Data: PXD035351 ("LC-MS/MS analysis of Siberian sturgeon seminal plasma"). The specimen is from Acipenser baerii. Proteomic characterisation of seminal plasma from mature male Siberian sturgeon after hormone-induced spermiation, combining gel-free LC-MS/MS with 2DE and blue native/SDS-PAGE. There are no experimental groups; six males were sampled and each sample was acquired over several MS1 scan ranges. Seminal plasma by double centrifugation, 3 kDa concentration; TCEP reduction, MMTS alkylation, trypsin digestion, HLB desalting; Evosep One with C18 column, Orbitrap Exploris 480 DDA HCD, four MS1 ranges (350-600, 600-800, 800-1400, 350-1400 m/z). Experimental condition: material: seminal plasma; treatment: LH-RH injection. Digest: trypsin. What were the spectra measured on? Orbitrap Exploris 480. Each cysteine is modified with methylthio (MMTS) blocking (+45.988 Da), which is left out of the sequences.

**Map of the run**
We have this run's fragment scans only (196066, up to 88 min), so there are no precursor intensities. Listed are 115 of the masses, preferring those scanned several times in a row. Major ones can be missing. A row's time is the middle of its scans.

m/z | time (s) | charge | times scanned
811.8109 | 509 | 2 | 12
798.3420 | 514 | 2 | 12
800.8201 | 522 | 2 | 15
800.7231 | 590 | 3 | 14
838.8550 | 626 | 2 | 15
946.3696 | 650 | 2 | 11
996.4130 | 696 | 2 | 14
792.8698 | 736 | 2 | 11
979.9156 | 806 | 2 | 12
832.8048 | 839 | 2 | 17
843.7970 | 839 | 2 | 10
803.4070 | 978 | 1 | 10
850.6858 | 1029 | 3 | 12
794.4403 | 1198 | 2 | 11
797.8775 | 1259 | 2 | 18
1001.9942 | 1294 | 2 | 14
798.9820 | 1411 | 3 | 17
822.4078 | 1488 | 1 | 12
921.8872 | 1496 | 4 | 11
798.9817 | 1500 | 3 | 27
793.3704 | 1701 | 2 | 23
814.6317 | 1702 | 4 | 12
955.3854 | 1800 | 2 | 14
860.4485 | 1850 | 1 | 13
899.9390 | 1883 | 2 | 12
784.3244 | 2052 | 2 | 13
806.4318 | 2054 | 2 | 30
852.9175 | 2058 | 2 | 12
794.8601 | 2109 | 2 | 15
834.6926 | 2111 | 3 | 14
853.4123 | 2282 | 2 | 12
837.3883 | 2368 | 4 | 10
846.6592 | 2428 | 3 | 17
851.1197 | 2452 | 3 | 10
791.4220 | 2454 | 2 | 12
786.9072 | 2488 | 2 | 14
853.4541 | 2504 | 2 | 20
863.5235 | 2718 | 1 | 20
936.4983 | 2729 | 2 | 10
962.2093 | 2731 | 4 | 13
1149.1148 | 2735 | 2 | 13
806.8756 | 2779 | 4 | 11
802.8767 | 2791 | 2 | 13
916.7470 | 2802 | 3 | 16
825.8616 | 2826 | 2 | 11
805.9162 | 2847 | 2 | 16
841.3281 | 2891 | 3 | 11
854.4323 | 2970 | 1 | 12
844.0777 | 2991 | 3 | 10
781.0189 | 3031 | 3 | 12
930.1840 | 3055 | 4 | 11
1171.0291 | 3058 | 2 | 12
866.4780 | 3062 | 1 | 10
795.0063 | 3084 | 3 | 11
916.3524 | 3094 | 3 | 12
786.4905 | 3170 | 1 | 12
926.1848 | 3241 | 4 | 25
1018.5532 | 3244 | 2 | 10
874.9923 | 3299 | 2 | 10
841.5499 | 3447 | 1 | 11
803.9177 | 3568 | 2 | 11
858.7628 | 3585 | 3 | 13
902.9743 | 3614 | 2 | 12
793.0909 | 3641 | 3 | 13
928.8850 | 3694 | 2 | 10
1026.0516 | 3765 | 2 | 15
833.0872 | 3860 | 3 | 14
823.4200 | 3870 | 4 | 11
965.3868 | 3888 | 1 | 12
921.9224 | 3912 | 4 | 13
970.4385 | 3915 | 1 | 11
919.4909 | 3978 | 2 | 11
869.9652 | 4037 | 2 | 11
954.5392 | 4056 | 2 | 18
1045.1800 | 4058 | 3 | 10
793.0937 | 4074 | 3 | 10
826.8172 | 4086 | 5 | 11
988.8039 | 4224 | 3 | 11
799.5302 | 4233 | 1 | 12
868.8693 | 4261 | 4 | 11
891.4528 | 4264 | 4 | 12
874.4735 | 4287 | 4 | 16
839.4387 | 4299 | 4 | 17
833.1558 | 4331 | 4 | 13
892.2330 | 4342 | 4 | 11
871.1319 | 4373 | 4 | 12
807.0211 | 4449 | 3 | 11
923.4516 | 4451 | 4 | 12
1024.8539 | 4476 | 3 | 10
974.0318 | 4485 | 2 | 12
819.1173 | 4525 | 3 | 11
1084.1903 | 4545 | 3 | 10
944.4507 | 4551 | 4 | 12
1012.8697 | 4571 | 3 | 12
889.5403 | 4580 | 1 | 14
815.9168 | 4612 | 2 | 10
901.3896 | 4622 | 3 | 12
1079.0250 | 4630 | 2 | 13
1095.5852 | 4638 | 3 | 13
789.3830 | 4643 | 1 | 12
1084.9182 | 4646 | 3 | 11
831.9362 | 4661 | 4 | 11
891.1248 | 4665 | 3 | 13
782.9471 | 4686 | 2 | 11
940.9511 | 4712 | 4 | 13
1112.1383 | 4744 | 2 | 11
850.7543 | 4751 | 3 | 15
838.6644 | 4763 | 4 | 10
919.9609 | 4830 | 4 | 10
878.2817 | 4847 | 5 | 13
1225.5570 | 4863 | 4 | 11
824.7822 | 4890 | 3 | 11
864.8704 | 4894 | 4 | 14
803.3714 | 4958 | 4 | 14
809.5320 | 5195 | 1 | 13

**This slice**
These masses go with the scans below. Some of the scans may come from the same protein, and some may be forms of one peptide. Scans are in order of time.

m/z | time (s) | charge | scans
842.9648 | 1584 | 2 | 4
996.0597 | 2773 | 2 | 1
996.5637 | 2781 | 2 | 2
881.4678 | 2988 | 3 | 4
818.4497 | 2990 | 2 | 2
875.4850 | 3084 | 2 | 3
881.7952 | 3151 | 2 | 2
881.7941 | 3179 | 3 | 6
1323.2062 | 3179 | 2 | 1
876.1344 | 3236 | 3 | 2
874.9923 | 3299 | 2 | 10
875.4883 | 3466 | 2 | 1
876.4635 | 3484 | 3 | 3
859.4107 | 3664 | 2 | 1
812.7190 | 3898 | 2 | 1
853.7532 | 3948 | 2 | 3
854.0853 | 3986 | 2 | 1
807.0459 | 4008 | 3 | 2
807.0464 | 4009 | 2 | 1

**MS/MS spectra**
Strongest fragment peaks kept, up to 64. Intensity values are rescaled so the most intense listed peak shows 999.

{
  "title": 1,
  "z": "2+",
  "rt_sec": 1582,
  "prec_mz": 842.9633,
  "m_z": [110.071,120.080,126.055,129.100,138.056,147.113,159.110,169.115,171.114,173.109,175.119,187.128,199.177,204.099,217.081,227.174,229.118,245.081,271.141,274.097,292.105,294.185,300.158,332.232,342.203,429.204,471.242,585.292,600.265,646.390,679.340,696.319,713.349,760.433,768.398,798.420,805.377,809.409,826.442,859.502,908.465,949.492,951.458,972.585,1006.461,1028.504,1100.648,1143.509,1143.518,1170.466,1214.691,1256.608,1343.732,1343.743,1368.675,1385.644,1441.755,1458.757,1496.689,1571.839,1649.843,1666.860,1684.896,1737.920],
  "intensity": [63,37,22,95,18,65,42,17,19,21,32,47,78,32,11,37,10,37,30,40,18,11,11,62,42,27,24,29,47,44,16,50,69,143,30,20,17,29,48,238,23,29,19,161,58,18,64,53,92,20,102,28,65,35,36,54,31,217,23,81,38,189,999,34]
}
Fragment assignments:
mz,ion
147.113,y1 +K
332.232,y3 +GK
646.390,y6 +SNI
760.433,y7 +N
859.502,y8 +V
972.585,y9 +I
1100.648,y10 +Q
1214.691,y11 +N
1343.732,y12 +E
1458.757,y13 +D
1571.839,y14 +L
227.174,b2 +IL
342.203,b3 +D
471.242,b4 +E
585.292,b5 +N
713.349,b6 +Q
826.442,b7 +I
696.319,b6-NH3
809.409,b7-NH3
908.465,b8-NH3
171.114,int(IG)
229.118,int(LD)
Proposed peptide: ILDENQIVNSNIGKK
How sure: 99%
Source protein: Lumican (EOD39_10952, A0A444TWM7, Acipenser ruthenus)

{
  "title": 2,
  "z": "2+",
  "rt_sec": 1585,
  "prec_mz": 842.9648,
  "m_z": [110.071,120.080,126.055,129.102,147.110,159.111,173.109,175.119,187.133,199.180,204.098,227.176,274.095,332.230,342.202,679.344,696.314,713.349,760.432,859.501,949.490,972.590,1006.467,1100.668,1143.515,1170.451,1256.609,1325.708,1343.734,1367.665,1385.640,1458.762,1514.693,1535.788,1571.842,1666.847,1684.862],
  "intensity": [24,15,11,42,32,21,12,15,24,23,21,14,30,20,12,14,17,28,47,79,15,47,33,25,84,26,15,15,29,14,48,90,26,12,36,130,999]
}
Same precursor as scan 1 and at about the same time. The peaks in common include that scan's y1, y3, y7, y8, y9, y12, y13 and y14.
Fragment assignments:
mz,ion
147.110,y1 +K
332.230,y3 +GK
760.432,y7
859.501,y8 +V
972.590,y9 +I
1343.734,y12 +ENQ
1458.762,y13 +D
1571.842,y14 +L
227.176,b2 +IL
342.202,b3 +D
713.349,b6 +ENQ
129.102,y1-H2O
1325.708,y12-H2O
696.314,b6-NH3
199.180,a2
Proposed peptide: ILDENQIVNSNIGKK
How sure: 99%
Source protein: Lumican (EOD39_10952, A0A444TWM7, Acipenser ruthenus)

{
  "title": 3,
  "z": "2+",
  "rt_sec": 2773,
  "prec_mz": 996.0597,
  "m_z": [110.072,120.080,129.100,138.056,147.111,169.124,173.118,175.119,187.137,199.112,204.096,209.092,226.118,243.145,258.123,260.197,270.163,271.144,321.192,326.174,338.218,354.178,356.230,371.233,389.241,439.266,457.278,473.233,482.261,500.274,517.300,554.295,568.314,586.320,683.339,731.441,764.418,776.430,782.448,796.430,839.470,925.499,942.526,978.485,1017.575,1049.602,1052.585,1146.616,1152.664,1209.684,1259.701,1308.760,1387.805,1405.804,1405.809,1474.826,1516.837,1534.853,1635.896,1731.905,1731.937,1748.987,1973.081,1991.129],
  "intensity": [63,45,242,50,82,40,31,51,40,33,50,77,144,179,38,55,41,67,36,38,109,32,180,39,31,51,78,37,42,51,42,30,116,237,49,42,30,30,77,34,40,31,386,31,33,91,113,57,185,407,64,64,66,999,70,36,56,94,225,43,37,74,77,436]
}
Fragment assignments:
mz,ion
147.111,y1 +K
260.197,y2 +L
389.241,y3 +E
517.300,y4 +Q
731.441,y6 +TL
942.526,y8 +PN
1152.664,y10 +PL
1209.684,y11 +G
1308.760,y12 +V
1405.804,y13 +P
1534.853,y14 +E
1635.896,y15 +T
1748.987,y16 +L
243.145,b2 +NK
356.230,b3 +L
457.278,b4 +T
586.320,b5 +E
782.448,b7 +PV
839.470,b8 +G
1049.602,b10 +PL
1474.826,b14
1731.937,b16 +QE
371.233,y3-H2O
500.274,y4-NH3
925.499,y8-NH3
1387.805,y13-H2O
1516.837,y14-H2O
226.118,b2-NH3
338.218,b3-H2O
439.266,b4-H2O
568.314,b5-H2O
1991.129,p
326.174,int(EPV)
554.295,int(PNTLQ)
683.339,int(PNTLQE)
Proposed peptide: NKLTEPVGPLPNTLQELK
How sure: 99%
Source protein: Lumican (EOD39_10952, A0A444TWM7, Acipenser ruthenus)

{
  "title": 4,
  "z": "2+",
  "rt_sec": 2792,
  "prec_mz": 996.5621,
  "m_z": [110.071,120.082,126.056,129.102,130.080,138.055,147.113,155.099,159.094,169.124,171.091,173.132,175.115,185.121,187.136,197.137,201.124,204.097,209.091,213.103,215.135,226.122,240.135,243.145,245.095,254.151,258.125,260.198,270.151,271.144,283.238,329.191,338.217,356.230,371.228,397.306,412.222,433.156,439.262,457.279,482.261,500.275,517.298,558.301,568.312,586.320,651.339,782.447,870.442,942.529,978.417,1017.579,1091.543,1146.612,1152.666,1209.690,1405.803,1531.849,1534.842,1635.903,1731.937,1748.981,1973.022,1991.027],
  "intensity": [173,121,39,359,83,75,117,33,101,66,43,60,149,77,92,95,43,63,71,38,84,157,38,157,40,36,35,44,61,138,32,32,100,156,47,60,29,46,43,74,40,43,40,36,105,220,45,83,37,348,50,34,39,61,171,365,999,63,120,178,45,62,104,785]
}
Fragment assignments:
mz,ion
147.113,y1 +K
260.198,y2 +L
517.298,y4 +QE
942.529,y8
1152.666,y10 +PL
1209.690,y11 +G
1405.803,y13 +PV
1534.842,y14 +E
1635.903,y15 +T
1748.981,y16 +L
243.145,b2 +NK
356.230,b3 +L
457.279,b4 +T
586.320,b5 +E
782.447,b7 +PV
1731.937,b16
129.102,y1-H2O
371.228,y3-H2O
500.275,y4-NH3
226.122,b2-NH3
338.217,b3-H2O
439.262,b4-H2O
568.312,b5-H2O
254.151,int(PVG)
Proposed peptide: NKLTEPVGPLPNTLQELK picked at isotope +1
How sure: 99%
Source protein: Lumican (EOD39_10952, A0A444TWM7, Acipenser ruthenus)

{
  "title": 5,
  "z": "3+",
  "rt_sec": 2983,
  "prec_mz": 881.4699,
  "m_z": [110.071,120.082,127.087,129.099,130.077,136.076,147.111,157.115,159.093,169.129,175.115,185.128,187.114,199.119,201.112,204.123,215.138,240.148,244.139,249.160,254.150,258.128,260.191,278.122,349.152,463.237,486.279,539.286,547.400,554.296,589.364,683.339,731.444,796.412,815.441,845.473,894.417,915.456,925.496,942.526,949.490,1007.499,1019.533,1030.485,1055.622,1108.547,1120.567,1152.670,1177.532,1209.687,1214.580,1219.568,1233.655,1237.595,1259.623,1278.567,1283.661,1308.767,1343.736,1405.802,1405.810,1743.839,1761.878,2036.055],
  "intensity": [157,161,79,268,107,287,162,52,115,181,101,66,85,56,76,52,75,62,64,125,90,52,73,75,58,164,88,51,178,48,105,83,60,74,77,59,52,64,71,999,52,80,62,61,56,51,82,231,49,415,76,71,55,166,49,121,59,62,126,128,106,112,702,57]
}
Compared with scan 3, this peptide measures about 651.28 Da heavier. Recurring here: that scan's y1, y6, y8, y10, y11, y12 and y13. Shifted by that mass: that scan's b2 to 894.417 (b7 here), b3 to 1007.499 (b8 here), b4 to 1108.547 (b9 here), b5 to 1237.595 (b10 here).
Fragment assignments:
mz,ion
147.111,y1 +K
731.444,y6
845.473,y7 +N
942.526,y8 +P
1055.622,y9 +L
1152.670,y10 +P
1209.687,y11 +G
1308.767,y12 +V
1405.802,y13 +P
894.417,b7
1007.499,b8 +L
1108.547,b9 +T
1237.595,b10 +E
925.496,y8-NH3
1219.568,b10-H2O
249.160,a2
254.150,int(PVG)
554.296,int(PNTLQ)
683.339,int(PNTLQE)
136.076,immonium Y
Proposed peptide: LYM(ox)NNNKLTEPVGPLPNTLQELK
How sure: 99%
Source protein: Lumican (EOD39_10952, A0A444TWM7, Acipenser ruthenus)
Probable second peptide in the scan: EADAVTM(ox)DGGYVYTAGK (2+), giving y5 539.286, y9 915.456, y10 1030.485, y12 1278.567

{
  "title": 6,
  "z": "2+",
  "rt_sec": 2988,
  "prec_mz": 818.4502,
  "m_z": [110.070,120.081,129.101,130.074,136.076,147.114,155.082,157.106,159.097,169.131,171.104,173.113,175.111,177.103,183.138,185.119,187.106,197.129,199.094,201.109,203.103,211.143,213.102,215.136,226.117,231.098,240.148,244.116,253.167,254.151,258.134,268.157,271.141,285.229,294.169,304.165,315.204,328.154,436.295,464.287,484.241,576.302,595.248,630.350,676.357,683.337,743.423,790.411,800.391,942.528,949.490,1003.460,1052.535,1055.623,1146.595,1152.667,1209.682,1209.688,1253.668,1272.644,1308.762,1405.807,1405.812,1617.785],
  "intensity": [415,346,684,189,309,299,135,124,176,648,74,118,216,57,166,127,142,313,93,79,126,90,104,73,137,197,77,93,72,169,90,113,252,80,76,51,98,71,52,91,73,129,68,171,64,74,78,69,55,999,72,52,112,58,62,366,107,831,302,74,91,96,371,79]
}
Relative to scan 3, the neutral mass is about 355.22 Da lighter. Recurring here: that scan's y1, y8, y10, y11, y12 and y13. Shifted by that mass: scan 3's b5 to 231.098 (b2 here), b8 to 484.241 (b5 here).
Fragment assignments:
mz,ion
147.114,y1 +K
942.528,y8
1055.623,y9 +L
1152.667,y10 +P
1209.682,y11 +G
1308.762,y12 +V
1405.807,y13 +P
231.098,b2 +TE
328.154,b3 +P
484.241,b5 +VG
676.357,b7-H2O
203.103,a2
254.151,int(PVG)
464.287,int(PVGPL)
683.337,int(PNTLQE)
Proposed peptide: TEPVGPLPNTLQELK
How sure: 99%
Source protein: Lumican (EOD39_10952, A0A444TWM7, Acipenser ruthenus)

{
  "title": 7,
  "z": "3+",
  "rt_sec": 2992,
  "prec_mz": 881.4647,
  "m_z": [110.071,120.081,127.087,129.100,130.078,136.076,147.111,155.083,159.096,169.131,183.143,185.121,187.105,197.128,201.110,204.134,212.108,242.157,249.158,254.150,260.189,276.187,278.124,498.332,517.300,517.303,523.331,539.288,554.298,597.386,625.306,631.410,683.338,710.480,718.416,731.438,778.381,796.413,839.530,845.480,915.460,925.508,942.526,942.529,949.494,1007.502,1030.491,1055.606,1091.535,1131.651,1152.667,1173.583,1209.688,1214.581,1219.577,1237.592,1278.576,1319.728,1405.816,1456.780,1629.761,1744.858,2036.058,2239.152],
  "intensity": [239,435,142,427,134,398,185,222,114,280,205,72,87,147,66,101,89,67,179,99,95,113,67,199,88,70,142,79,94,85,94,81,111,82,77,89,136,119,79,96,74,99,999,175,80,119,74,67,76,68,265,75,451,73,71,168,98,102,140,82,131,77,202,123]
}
The same precursor as scan 5 and at about the same time. Recurring here: scan 5's y1, y6, y7, y8, y9, y10, y11 and y13.
Fragment assignments:
mz,ion
147.111,y1 +K
517.300,y4 +QEL
731.438,y6 +TL
845.480,y7 +N
942.526,y8 +P
1055.606,y9 +L
1152.667,y10 +P
1209.688,y11 +G
1405.816,y13 +PV
1007.502,b8
1237.592,b10 +TE
925.508,y8-NH3
1091.535,b9-NH3
1219.577,b10-H2O
249.158,a2
254.150,int(PVG)
554.298,int(PNTLQ)
683.338,int(PNTLQE)
136.076,immonium Y
Proposed peptide: LYM(ox)NNNKLTEPVGPLPNTLQELK
How sure: 90%
Source protein: Lumican (EOD39_10952, A0A444TWM7, Acipenser ruthenus)
Probable second peptide in the scan: EADAVTM(ox)DGGYVYTAGK (2+), giving y2 204.134, y5 539.288, y9 915.460, y10 1030.491, y12 1278.576

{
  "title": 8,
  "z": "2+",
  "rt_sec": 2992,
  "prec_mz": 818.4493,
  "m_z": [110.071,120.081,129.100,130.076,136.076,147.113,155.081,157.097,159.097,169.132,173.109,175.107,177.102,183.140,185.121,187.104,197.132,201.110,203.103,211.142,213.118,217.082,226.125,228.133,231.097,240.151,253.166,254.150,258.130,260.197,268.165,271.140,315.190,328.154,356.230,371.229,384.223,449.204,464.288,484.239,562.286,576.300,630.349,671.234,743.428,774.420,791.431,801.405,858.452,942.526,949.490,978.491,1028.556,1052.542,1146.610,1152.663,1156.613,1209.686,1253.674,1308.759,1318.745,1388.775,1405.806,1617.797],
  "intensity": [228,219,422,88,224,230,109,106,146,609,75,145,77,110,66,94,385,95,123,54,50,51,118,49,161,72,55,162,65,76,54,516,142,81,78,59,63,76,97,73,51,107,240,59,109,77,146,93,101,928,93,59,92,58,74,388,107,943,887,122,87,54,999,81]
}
The same precursor as scan 6 and at about the same time. Recurring here: scan 6's b3, b5, y1, y8, y10, y11, y12 and y13.
Fragment assignments:
mz,ion
147.113,y1 +K
260.197,y2 +L
942.526,y8
1152.663,y10 +PL
1209.686,y11 +G
1308.759,y12 +V
1405.806,y13 +P
231.097,b2 +TE
328.154,b3 +P
484.239,b5 +VG
791.431,b8 +PLP
371.229,y3-H2O
1388.775,y13-NH3
203.103,a2
254.150,int(PVG)
268.165,int(GPL)
464.288,int(PVGPL)
Proposed peptide: TEPVGPLPNTLQELK
How sure: 99%
Source protein: Lumican (EOD39_10952, A0A444TWM7, Acipenser ruthenus)

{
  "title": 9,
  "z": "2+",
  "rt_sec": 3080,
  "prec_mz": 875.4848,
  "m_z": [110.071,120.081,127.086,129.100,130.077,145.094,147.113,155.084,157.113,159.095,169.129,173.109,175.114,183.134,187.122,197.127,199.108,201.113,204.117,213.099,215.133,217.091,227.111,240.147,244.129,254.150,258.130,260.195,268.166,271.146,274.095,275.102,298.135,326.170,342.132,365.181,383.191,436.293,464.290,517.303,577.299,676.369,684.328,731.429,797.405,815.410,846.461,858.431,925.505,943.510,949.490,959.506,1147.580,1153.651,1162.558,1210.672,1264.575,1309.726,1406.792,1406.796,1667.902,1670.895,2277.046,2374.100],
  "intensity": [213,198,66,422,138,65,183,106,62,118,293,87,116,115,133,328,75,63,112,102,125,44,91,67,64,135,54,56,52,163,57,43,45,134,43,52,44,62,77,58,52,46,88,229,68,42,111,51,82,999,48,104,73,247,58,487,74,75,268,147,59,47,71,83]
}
Against scan 3, this peptide measures about 241.15 Da lighter. Recurring here: that scan's y1, y2, y4 and y6.
Fragment assignments:
mz,ion
147.113,y1 +K
260.195,y2 +L
517.303,y4 +QE
731.429,y6 +TL
846.461,y7 +N(deam)
943.510,y8 +P
1153.651,y10 +PL
1210.672,y11 +G
1309.726,y12 +V
1406.792,y13 +P
925.505,y8-H2O
197.127,b2-H2O
326.170,b3-H2O
676.369,b7-H2O
254.150,int(PVG)
268.166,int(GPL)
383.191,int(EPVG)
464.290,int(PVGPL)
Proposed peptide: LTEPVGPLPN(deam)TLQELK
How sure: 99%
Source protein: Lumican (EOD39_10952, A0A444TWM7, Acipenser ruthenus)

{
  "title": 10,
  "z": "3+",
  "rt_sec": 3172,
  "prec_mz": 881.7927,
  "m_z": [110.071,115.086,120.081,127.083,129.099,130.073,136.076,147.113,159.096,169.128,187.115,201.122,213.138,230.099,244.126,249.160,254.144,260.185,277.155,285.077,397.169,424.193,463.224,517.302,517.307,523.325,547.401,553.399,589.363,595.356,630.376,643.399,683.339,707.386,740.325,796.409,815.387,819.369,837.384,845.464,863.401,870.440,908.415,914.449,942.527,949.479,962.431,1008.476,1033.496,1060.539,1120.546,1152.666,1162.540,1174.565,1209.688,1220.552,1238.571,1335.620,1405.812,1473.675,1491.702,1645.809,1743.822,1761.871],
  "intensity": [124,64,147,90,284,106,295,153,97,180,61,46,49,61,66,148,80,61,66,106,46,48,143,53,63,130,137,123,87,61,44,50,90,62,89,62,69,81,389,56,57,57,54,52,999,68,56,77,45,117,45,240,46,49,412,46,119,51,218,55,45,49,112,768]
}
Fragment assignments:
mz,ion
147.113,y1 +K
517.302,y4 +QEL
630.376,y5 +L
845.464,y7 +NT
942.527,y8 +P
1152.666,y10 +PL
1209.688,y11 +G
1405.812,y13 +PV
277.155,b2 +LY
424.193,b3 +M(ox)
1008.476,b8
1238.571,b10 +TE
1335.620,b11 +P
1491.702,b13 +VG
1220.552,b10-H2O
1473.675,b13-H2O
249.160,a2
683.339,int(PNTLQE)
136.076,immonium Y
Proposed peptide: LYM(ox)NNN(deam)KLTEPVGPLPNTLQELK
How sure: 35%
Other possibilities: LYM(ox)NN(deam)NKLTEPVGPLPNTLQELK - 35%; LYM(ox)N(deam)NNKLTEPVGPLPNTLQELK - 25%
Same sequence; the site is what is uncertain.
Source protein: Lumican (EOD39_10952, A0A444TWM7, Acipenser ruthenus)

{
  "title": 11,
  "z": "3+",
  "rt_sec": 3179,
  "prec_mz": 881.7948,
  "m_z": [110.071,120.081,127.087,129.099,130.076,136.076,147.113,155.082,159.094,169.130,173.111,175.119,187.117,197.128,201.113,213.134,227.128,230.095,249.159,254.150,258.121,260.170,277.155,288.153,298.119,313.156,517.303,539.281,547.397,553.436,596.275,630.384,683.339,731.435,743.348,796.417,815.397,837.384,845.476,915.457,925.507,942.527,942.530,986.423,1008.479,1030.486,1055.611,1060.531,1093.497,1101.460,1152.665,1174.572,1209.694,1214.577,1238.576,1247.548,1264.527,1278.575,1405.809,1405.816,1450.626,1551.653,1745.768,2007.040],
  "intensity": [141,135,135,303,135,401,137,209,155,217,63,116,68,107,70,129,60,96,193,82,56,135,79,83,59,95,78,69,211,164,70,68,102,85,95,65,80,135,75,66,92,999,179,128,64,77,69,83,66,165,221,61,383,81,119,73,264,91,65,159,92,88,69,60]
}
Fragment assignments:
mz,ion
147.113,y1 +K
517.303,y4 +QEL
630.384,y5 +L
731.435,y6 +T
845.476,y7 +N
942.527,y8 +P
1055.611,y9 +L
1152.665,y10 +P
1209.694,y11 +G
1405.809,y13 +PV
277.155,b2 +LY
1008.479,b8
1238.576,b10 +TE
925.507,y8-NH3
1174.572,b10-CH4SO
249.159,a2
254.150,int(PVG)
683.339,int(PNTLQE)
136.076,immonium Y
Proposed peptide: LYM(ox)NNN(deam)KLTEPVGPLPNTLQELK
How sure: 35%
Other possibilities: LYM(ox)NN(deam)NKLTEPVGPLPNTLQELK - 35%; LYM(ox)N(deam)NNKLTEPVGPLPNTLQELK - 30%
Same sequence; the site is what is uncertain.
Source protein: Lumican (EOD39_10952, A0A444TWM7, Acipenser ruthenus)

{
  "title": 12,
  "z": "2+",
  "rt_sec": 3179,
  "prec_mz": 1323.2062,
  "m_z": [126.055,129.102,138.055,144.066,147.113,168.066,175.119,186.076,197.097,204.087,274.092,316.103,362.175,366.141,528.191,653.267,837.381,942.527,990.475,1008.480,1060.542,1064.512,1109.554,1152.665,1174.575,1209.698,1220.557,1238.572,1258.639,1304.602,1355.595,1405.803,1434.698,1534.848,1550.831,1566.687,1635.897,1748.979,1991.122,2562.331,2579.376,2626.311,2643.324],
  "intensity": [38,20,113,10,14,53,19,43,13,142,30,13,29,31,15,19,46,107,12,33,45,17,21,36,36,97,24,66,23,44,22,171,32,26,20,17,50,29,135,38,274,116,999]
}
Fragment assignments:
mz,ion
147.113,y1 +K
942.527,y8
1152.665,y10 +PL
1405.803,y13 +PVG
1534.848,y14 +E
1635.897,y15 +T
1748.979,y16 +L
1991.122,y18 +NK
653.267,b5
1008.480,b8 +NKL
1238.572,b10 +TE
1434.698,b12 +PV
129.102,y1-H2O
990.475,b8-H2O
1174.575,b10-CH4SO
1220.557,b10-H2O
Proposed peptide: LYM(ox)NN(deam)NKLTEPVGPLPNTLQELK picked at isotope +2
How sure: 75%
Other possibilities: LYM(ox)N(deam)NNKLTEPVGPLPNTLQELK picked at isotope +2 - 10%
Source protein: Lumican (EOD39_10952, A0A444TWM7, Acipenser ruthenus)

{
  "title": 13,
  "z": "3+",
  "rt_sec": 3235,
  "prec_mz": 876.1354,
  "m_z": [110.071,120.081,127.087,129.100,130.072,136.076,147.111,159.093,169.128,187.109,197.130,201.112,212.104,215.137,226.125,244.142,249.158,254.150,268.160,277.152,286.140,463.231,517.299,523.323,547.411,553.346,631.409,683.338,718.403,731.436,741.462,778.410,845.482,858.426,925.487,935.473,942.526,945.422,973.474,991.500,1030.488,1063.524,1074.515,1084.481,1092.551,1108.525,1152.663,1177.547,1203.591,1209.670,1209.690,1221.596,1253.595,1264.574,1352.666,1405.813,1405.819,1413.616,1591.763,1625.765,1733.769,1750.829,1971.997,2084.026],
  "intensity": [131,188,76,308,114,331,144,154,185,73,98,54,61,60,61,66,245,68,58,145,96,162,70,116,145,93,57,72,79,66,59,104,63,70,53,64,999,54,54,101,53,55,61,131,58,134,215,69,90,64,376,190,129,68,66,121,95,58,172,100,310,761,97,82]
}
Compared with scan 7, the neutral mass is about 15.99 Da lighter. Shared peaks include scan 7's y1, y4, y6, y7, y8, y10, y11 and y13. Shifted by that mass: that scan's b8 to 991.500, b10 to 1221.596.
Fragment assignments:
mz,ion
147.111,y1 +K
517.299,y4 +QEL
731.436,y6 +TL
845.482,y7 +N
942.526,y8 +P
1152.663,y10 +PL
1209.690,y11 +G
1405.813,y13 +PV
277.152,b2 +LY
991.500,b8
1092.551,b9 +T
1221.596,b10 +E
925.487,y8-NH3
973.474,b8-H2O
1203.591,b10-H2O
249.158,a2
254.150,int(PVG)
683.338,int(PNTLQE)
136.076,immonium Y
Proposed peptide: LYMNNNKLTEPVGPLPNTLQELK
How sure: 99%
Source protein: Lumican (EOD39_10952, A0A444TWM7, Acipenser ruthenus)

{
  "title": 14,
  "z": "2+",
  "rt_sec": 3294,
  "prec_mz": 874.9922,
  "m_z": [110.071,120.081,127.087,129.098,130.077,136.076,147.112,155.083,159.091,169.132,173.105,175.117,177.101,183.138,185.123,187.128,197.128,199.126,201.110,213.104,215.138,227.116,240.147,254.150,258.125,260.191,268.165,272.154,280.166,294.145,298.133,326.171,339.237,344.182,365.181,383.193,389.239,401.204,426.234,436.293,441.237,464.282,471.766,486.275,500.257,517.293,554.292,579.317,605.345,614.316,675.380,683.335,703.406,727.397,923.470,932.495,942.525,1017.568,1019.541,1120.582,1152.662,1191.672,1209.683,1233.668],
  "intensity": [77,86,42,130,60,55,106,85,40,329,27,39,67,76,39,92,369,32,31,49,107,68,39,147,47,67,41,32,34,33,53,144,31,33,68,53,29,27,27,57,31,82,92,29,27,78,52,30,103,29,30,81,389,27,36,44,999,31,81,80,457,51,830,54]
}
Relative to scan 9, this peptide measures about 0.99 Da lighter. Recurring here: scan 9's y1 and y4. Moved by the same mass: scan 9's y8 to 942.525, y10 to 1152.662, y11 to 1209.683.
Fragment assignments:
mz,ion
147.112,y1 +K
389.239,y3 +EL
517.293,y4 +Q
942.525,y8
471.766,y8^2+
1152.662,y10 +PL
1209.683,y11 +G
605.345,y11^2+
703.406,y13^2+ +PV
215.138,b2 +LT
344.182,b3 +E
441.237,b4 +P
1191.672,y11-H2O
197.128,b2-H2O
326.171,b3-H2O
579.317,b6-H2O
127.087,int(GP-CO)
155.083,int(GP)
254.150,int(PVG)
268.165,int(GPL)
383.193,int(EPVG)
426.234,int(LPNT)
554.292,int(PNTLQ)
683.335,int(PNTLQE)
Proposed peptide: LTEPVGPLPNTLQELK
How sure: 99%
Source protein: Lumican (EOD39_10952, A0A444TWM7, Acipenser ruthenus)

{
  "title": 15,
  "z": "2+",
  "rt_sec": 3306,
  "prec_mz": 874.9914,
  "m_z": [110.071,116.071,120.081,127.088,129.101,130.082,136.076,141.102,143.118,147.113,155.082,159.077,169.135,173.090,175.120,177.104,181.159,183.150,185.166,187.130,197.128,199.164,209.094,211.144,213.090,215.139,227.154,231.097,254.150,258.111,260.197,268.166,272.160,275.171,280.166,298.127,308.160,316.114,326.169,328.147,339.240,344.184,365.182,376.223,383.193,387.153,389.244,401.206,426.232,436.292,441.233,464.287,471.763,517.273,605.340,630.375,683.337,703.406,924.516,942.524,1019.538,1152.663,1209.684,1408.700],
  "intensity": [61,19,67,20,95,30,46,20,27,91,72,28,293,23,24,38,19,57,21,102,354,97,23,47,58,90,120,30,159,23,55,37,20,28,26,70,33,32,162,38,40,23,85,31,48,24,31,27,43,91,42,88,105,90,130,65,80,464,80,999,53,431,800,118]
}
The same precursor as scan 14 and at about the same time. Shared peaks include that scan's y1, y3, y8, y8^2+, y10, y11, y11^2+ and y13^2+.
Fragment assignments:
mz,ion
147.113,y1 +K
260.197,y2 +L
389.244,y3 +E
630.375,y5 +LQ
942.524,y8 +PNT
471.763,y8^2+
1152.663,y10 +PL
1209.684,y11 +G
605.340,y11^2+
703.406,y13^2+ +PV
215.139,b2 +LT
344.184,b3 +E
441.233,b4 +P
129.101,y1-H2O
924.516,y8-H2O
197.128,b2-H2O
326.169,b3-H2O
127.088,int(GP-CO)
155.082,int(GP)
183.150,int(PL-CO)
211.144,int(PL)
231.097,int(TE)
254.150,int(PVG)
268.166,int(GPL)
328.147,int(TEP)
383.193,int(EPVG)
426.232,int(LPNT)
464.287,int(PVGPL)
683.337,int(PNTLQE)
Proposed peptide: LTEPVGPLPNTLQELK
How sure: 99%
Source protein: Lumican (EOD39_10952, A0A444TWM7, Acipenser ruthenus)

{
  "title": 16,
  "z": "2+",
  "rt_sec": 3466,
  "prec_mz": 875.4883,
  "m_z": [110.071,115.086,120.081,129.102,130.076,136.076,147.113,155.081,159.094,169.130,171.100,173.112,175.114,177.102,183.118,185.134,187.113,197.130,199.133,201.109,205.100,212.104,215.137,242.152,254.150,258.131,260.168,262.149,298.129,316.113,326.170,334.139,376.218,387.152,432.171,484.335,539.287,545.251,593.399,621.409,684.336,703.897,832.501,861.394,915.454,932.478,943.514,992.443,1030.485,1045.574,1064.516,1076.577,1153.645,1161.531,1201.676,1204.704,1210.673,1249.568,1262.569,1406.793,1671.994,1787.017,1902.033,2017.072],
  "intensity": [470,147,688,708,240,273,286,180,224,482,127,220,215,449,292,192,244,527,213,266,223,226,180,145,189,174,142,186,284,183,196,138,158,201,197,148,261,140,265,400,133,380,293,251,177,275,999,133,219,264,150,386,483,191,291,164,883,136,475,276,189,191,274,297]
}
Same precursor as scan 9, but 6 min later. Shared peaks include scan 9's y1, y8, y10, y11 and y13.
Fragment assignments:
mz,ion
147.113,y1 +K
943.514,y8
1153.645,y10 +PL
1210.673,y11 +G
1406.793,y13 +PV
703.897,y13^2+
215.137,b2 +LT
129.102,y1-H2O
197.130,b2-H2O
326.170,b3-H2O
254.150,int(PVG)
Proposed peptide: LTEPVGPLPN(deam)TLQELK
How sure: 55%
Other possibilities: LTEPVGPLPNTLQ(deam)ELK - 30%
Same sequence; the site is what is uncertain.
Source protein: Lumican (EOD39_10952, A0A444TWM7, Acipenser ruthenus)

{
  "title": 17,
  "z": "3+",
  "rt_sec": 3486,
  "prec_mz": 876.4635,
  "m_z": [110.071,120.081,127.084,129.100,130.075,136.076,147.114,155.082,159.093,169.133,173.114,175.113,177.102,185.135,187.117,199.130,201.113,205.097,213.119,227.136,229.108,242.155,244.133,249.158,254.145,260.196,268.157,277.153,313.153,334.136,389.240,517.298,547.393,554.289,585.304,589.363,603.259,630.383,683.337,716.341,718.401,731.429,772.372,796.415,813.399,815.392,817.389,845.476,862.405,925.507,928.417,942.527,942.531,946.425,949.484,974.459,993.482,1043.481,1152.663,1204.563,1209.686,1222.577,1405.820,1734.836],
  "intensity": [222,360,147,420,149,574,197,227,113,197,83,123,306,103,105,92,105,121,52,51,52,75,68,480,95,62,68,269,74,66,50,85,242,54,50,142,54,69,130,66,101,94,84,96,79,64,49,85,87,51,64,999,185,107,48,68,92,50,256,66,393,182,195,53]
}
Fragment assignments:
mz,ion
147.114,y1 +K
260.196,y2 +L
389.240,y3 +E
517.298,y4 +Q
630.383,y5 +L
731.429,y6 +T
845.476,y7 +N
942.527,y8 +P
1152.663,y10 +PL
1209.686,y11 +G
277.153,b2 +LY
1222.577,b10
925.507,y8-NH3
1204.563,b10-H2O
249.158,a2
155.082,int(GP)
313.153,int(PNT)
683.337,int(PNTLQE)
136.076,immonium Y
Proposed peptide: LYMN(deam)NNKLTEPVGPLPNTLQELK
How sure: 30%
Other possibilities: LYMNNN(deam)KLTEPVGPLPNTLQELK - 30%; LYMNN(deam)NKLTEPVGPLPNTLQELK - 30%
Source protein: Lumican (EOD39_10952, A0A444TWM7, Acipenser ruthenus)

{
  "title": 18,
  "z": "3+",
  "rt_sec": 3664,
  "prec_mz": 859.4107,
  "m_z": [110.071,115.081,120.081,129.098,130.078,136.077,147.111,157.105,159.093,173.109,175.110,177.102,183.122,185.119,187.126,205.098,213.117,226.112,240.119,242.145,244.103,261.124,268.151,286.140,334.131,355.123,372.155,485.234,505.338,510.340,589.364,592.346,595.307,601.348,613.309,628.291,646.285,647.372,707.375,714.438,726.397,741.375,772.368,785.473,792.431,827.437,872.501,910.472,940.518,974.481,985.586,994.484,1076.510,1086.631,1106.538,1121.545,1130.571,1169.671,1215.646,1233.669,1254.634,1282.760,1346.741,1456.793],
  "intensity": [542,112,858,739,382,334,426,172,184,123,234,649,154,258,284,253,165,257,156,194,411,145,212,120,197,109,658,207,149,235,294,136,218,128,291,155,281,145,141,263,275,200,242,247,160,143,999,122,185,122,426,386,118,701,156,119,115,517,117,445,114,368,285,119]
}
Fragment assignments:
mz,ion
147.111,y1 +K
1076.510,y9
595.307,y10^2+ +L
628.291,b5
741.375,b6 +L
1254.634,b11
994.484,b9-H2O
110.071,immonium H
136.077,immonium Y
Proposed peptide: RMPQDLPSSLEMLYADHNEISK picked at isotope +2
How sure: 45%

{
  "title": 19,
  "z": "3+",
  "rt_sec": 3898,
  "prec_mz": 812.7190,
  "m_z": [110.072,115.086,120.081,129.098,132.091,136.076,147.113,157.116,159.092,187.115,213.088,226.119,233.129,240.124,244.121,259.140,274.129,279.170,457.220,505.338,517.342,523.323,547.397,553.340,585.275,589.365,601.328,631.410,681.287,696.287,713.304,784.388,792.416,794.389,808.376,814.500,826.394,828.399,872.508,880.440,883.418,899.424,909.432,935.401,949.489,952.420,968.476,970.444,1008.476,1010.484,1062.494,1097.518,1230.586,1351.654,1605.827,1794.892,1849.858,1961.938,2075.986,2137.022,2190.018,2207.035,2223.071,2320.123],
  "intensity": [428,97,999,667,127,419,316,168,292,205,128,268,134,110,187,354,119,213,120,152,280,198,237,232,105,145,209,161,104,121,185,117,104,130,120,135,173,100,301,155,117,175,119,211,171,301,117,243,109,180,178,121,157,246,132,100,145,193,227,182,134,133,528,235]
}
Fragment assignments:
mz,ion
147.113,y1 +K
828.399,y7
899.424,y8 +A
1062.494,y9 +Y
1849.858,y16
585.275,b5
110.072,immonium H
136.076,immonium Y
Proposed peptide: MPQDLPSTLEM(ox)LYADHNDISK picked at isotope +2
How sure: 70%
Source protein: a variant or close relative of Lumican (EOD39_10952, A0A444TWM7, Acipenser ruthenus), if the peptide is right

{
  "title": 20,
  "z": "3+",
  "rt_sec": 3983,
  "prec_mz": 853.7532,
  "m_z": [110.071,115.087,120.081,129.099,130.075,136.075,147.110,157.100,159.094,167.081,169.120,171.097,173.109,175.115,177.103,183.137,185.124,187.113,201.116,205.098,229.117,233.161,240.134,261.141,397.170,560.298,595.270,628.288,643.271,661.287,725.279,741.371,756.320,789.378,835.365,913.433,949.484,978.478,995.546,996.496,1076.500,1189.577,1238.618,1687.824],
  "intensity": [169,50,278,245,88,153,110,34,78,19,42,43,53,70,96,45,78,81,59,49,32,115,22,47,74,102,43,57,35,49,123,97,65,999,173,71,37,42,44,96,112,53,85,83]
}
Fragment assignments:
mz,ion
147.110,y1 +K
913.433,y8
1076.500,y9 +Y
1189.577,y10 +L
628.288,b5
741.371,b6 +L
996.496,b9 +PSA
1238.618,b11 +LE
978.478,b9-H2O
110.071,immonium H
136.075,immonium Y
Proposed peptide: RMPQDLPSALEMLYADHNEISK picked at isotope +1
How sure: 90%
Source protein: Lumican (EOD39_10952, A0A444TWM7, Acipenser ruthenus)

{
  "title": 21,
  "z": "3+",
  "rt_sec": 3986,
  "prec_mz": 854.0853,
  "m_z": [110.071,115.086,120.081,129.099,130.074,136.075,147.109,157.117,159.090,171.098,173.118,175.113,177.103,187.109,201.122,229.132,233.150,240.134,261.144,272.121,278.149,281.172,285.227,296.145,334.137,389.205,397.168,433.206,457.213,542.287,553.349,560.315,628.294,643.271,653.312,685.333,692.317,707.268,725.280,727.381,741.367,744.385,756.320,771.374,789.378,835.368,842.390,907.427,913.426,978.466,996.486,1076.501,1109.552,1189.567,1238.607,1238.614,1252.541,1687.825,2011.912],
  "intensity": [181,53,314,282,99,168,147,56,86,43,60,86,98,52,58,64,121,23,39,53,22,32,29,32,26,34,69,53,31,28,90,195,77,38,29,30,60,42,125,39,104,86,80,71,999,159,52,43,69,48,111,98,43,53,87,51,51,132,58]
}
Fragment assignments:
mz,ion
147.109,y1 +K
727.381,y6
842.390,y7 +D
913.426,y8 +A
457.213,y8^2+
1076.501,y9 +Y
1189.567,y10 +L
628.294,b5
741.367,b6 +L
996.486,b9 +PSA
1109.552,b10 +L
1238.614,b11 +E
685.333,b12^2+ +M
978.466,b9-H2O
907.427,b16-H2O^2+
110.071,immonium H
136.075,immonium Y
Proposed peptide: RMPQDLPSALEMLYADHNEISK picked at isotope +2
How sure: 90%
Source protein: Lumican (EOD39_10952, A0A444TWM7, Acipenser ruthenus)

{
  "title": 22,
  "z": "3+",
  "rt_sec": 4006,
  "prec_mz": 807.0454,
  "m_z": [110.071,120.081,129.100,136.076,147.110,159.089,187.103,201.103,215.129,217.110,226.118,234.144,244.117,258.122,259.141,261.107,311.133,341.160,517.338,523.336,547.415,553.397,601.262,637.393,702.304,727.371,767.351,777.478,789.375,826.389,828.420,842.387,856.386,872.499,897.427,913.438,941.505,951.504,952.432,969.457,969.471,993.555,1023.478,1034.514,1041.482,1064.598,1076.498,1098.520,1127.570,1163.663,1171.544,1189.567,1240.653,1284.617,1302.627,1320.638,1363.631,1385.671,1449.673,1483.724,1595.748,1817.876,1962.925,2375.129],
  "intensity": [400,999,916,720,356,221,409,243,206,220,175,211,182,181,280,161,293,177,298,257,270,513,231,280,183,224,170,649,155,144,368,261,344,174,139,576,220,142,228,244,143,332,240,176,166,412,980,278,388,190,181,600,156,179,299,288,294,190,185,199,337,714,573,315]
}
Fragment assignments:
mz,ion
234.144,y2 +SK
727.371,y6
842.387,y7 +D
913.438,y8 +A
1076.498,y9 +Y
1189.567,y10 +L
1320.638,y11 +M
1449.673,y12 +E
1817.876,y16
1023.478,y18^2+ +DL
601.262,b5
856.386,b8 +PSA
969.471,b9 +L
1098.520,b10 +E
1302.627,y11-H2O
767.351,b7-H2O
952.432,b9-NH3
1034.514,b10-CH4SO
110.071,immonium H
136.076,immonium Y
Proposed peptide: M(ox)PQDLPSALEMLYADHNEISK picked at isotope +1
How sure: 85%
Other possibilities: MP(ox)QDLPSALEMLYADHNEISK picked at isotope +1 - 10%
Same sequence; the site is what is uncertain.
Source protein: Lumican (EOD39_10952, A0A444TWM7, Acipenser ruthenus)

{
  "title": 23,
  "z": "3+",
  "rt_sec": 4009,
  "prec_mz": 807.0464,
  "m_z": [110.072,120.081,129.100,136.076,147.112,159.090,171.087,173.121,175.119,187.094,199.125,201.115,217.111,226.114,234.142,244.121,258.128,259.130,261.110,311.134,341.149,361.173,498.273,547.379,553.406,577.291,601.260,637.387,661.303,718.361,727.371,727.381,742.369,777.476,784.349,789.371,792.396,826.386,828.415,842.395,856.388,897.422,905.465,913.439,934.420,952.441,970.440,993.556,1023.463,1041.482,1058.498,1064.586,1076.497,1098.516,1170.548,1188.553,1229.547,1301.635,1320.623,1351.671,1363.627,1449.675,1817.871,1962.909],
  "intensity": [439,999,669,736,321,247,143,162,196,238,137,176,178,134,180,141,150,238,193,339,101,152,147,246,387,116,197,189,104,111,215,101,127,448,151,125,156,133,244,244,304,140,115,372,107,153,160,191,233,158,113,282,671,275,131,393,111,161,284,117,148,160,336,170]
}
Fragment assignments:
mz,ion
147.112,y1 +K
234.142,y2 +S
727.371,y6
842.395,y7 +D
913.439,y8 +A
1076.497,y9 +Y
1320.623,y11 +ML
1449.675,y12 +E
1817.871,y16
601.260,b5
856.388,b8 +PSA
1098.516,b10 +LE
1229.547,b11 +M
129.100,y1-H2O
1058.498,y9-H2O
905.465,b9-CH4SO
952.441,b9-NH3
110.072,immonium H
136.076,immonium Y
Proposed peptide: M(ox)PQDLPSALEMLYADHNEISK picked at isotope +1
How sure: 85%
Other possibilities: MP(ox)QDLPSALEMLYADHNEISK picked at isotope +1 - 10%
Same sequence; the site is what is uncertain.
Source protein: Lumican (EOD39_10952, A0A444TWM7, Acipenser ruthenus)

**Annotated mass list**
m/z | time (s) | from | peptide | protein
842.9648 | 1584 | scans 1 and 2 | ILDENQIVNSNIGKK | Lumican (A0A444TWM7)
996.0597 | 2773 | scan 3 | NKLTEPVGPLPNTLQELK | Lumican (A0A444TWM7)
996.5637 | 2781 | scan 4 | NKLTEPVGPLPNTLQELK picked at isotope +1 | Lumican (A0A444TWM7)
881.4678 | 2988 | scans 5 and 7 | LYM(ox)NNNKLTEPVGPLPNTLQELK | Lumican (A0A444TWM7)
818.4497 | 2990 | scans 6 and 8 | TEPVGPLPNTLQELK | Lumican (A0A444TWM7)
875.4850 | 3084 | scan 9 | LTEPVGPLPN(deam)TLQELK | Lumican (A0A444TWM7)
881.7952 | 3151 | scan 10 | LYM(ox)NNN(deam)KLTEPVGPLPNTLQELK (site uncertain) | Lumican (A0A444TWM7)
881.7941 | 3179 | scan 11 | LYM(ox)NNN(deam)KLTEPVGPLPNTLQELK (site uncertain) | Lumican (A0A444TWM7)
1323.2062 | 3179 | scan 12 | LYM(ox)NN(deam)NKLTEPVGPLPNTLQELK picked at isotope +2 (uncertain) | Lumican (A0A444TWM7)
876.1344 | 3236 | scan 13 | LYMNNNKLTEPVGPLPNTLQELK | Lumican (A0A444TWM7)
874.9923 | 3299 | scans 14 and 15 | LTEPVGPLPNTLQELK | Lumican (A0A444TWM7)
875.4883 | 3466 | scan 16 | LTEPVGPLPN(deam)TLQELK (site uncertain) | Lumican (A0A444TWM7)
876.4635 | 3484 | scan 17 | LYMN(deam)NNKLTEPVGPLPNTLQELK (uncertain) | Lumican (A0A444TWM7)
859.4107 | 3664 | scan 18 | RMPQDLPSSLEMLYADHNEISK picked at isotope +2 (only a guess) | -
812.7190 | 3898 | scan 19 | MPQDLPSTLEM(ox)LYADHNDISK picked at isotope +2 (uncertain) | a variant or close relative of Lumican (A0A444TWM7), if the peptide is right
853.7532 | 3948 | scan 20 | RMPQDLPSALEMLYADHNEISK picked at isotope +1 | Lumican (A0A444TWM7)
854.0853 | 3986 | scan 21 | RMPQDLPSALEMLYADHNEISK picked at isotope +2 | Lumican (A0A444TWM7)
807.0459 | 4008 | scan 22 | M(ox)PQDLPSALEMLYADHNEISK picked at isotope +1 (site uncertain) | Lumican (A0A444TWM7)
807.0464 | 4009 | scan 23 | M(ox)PQDLPSALEMLYADHNEISK picked at isotope +1 (site uncertain) | Lumican (A0A444TWM7)

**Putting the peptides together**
- Scans 1, 2, 3, 4, 5, 6, 7, 8, 9, 10, 11, 12, 13, 14, 15, 16, 17, 20, 21, 22 and 23: 7 peptides of Lumican (EOD39_10952, A0A444TWM7, Acipenser ruthenus). These scans cover residues 485-499, 510-532 and 589-610 of its 729 residues. Scan 19 may belong here too.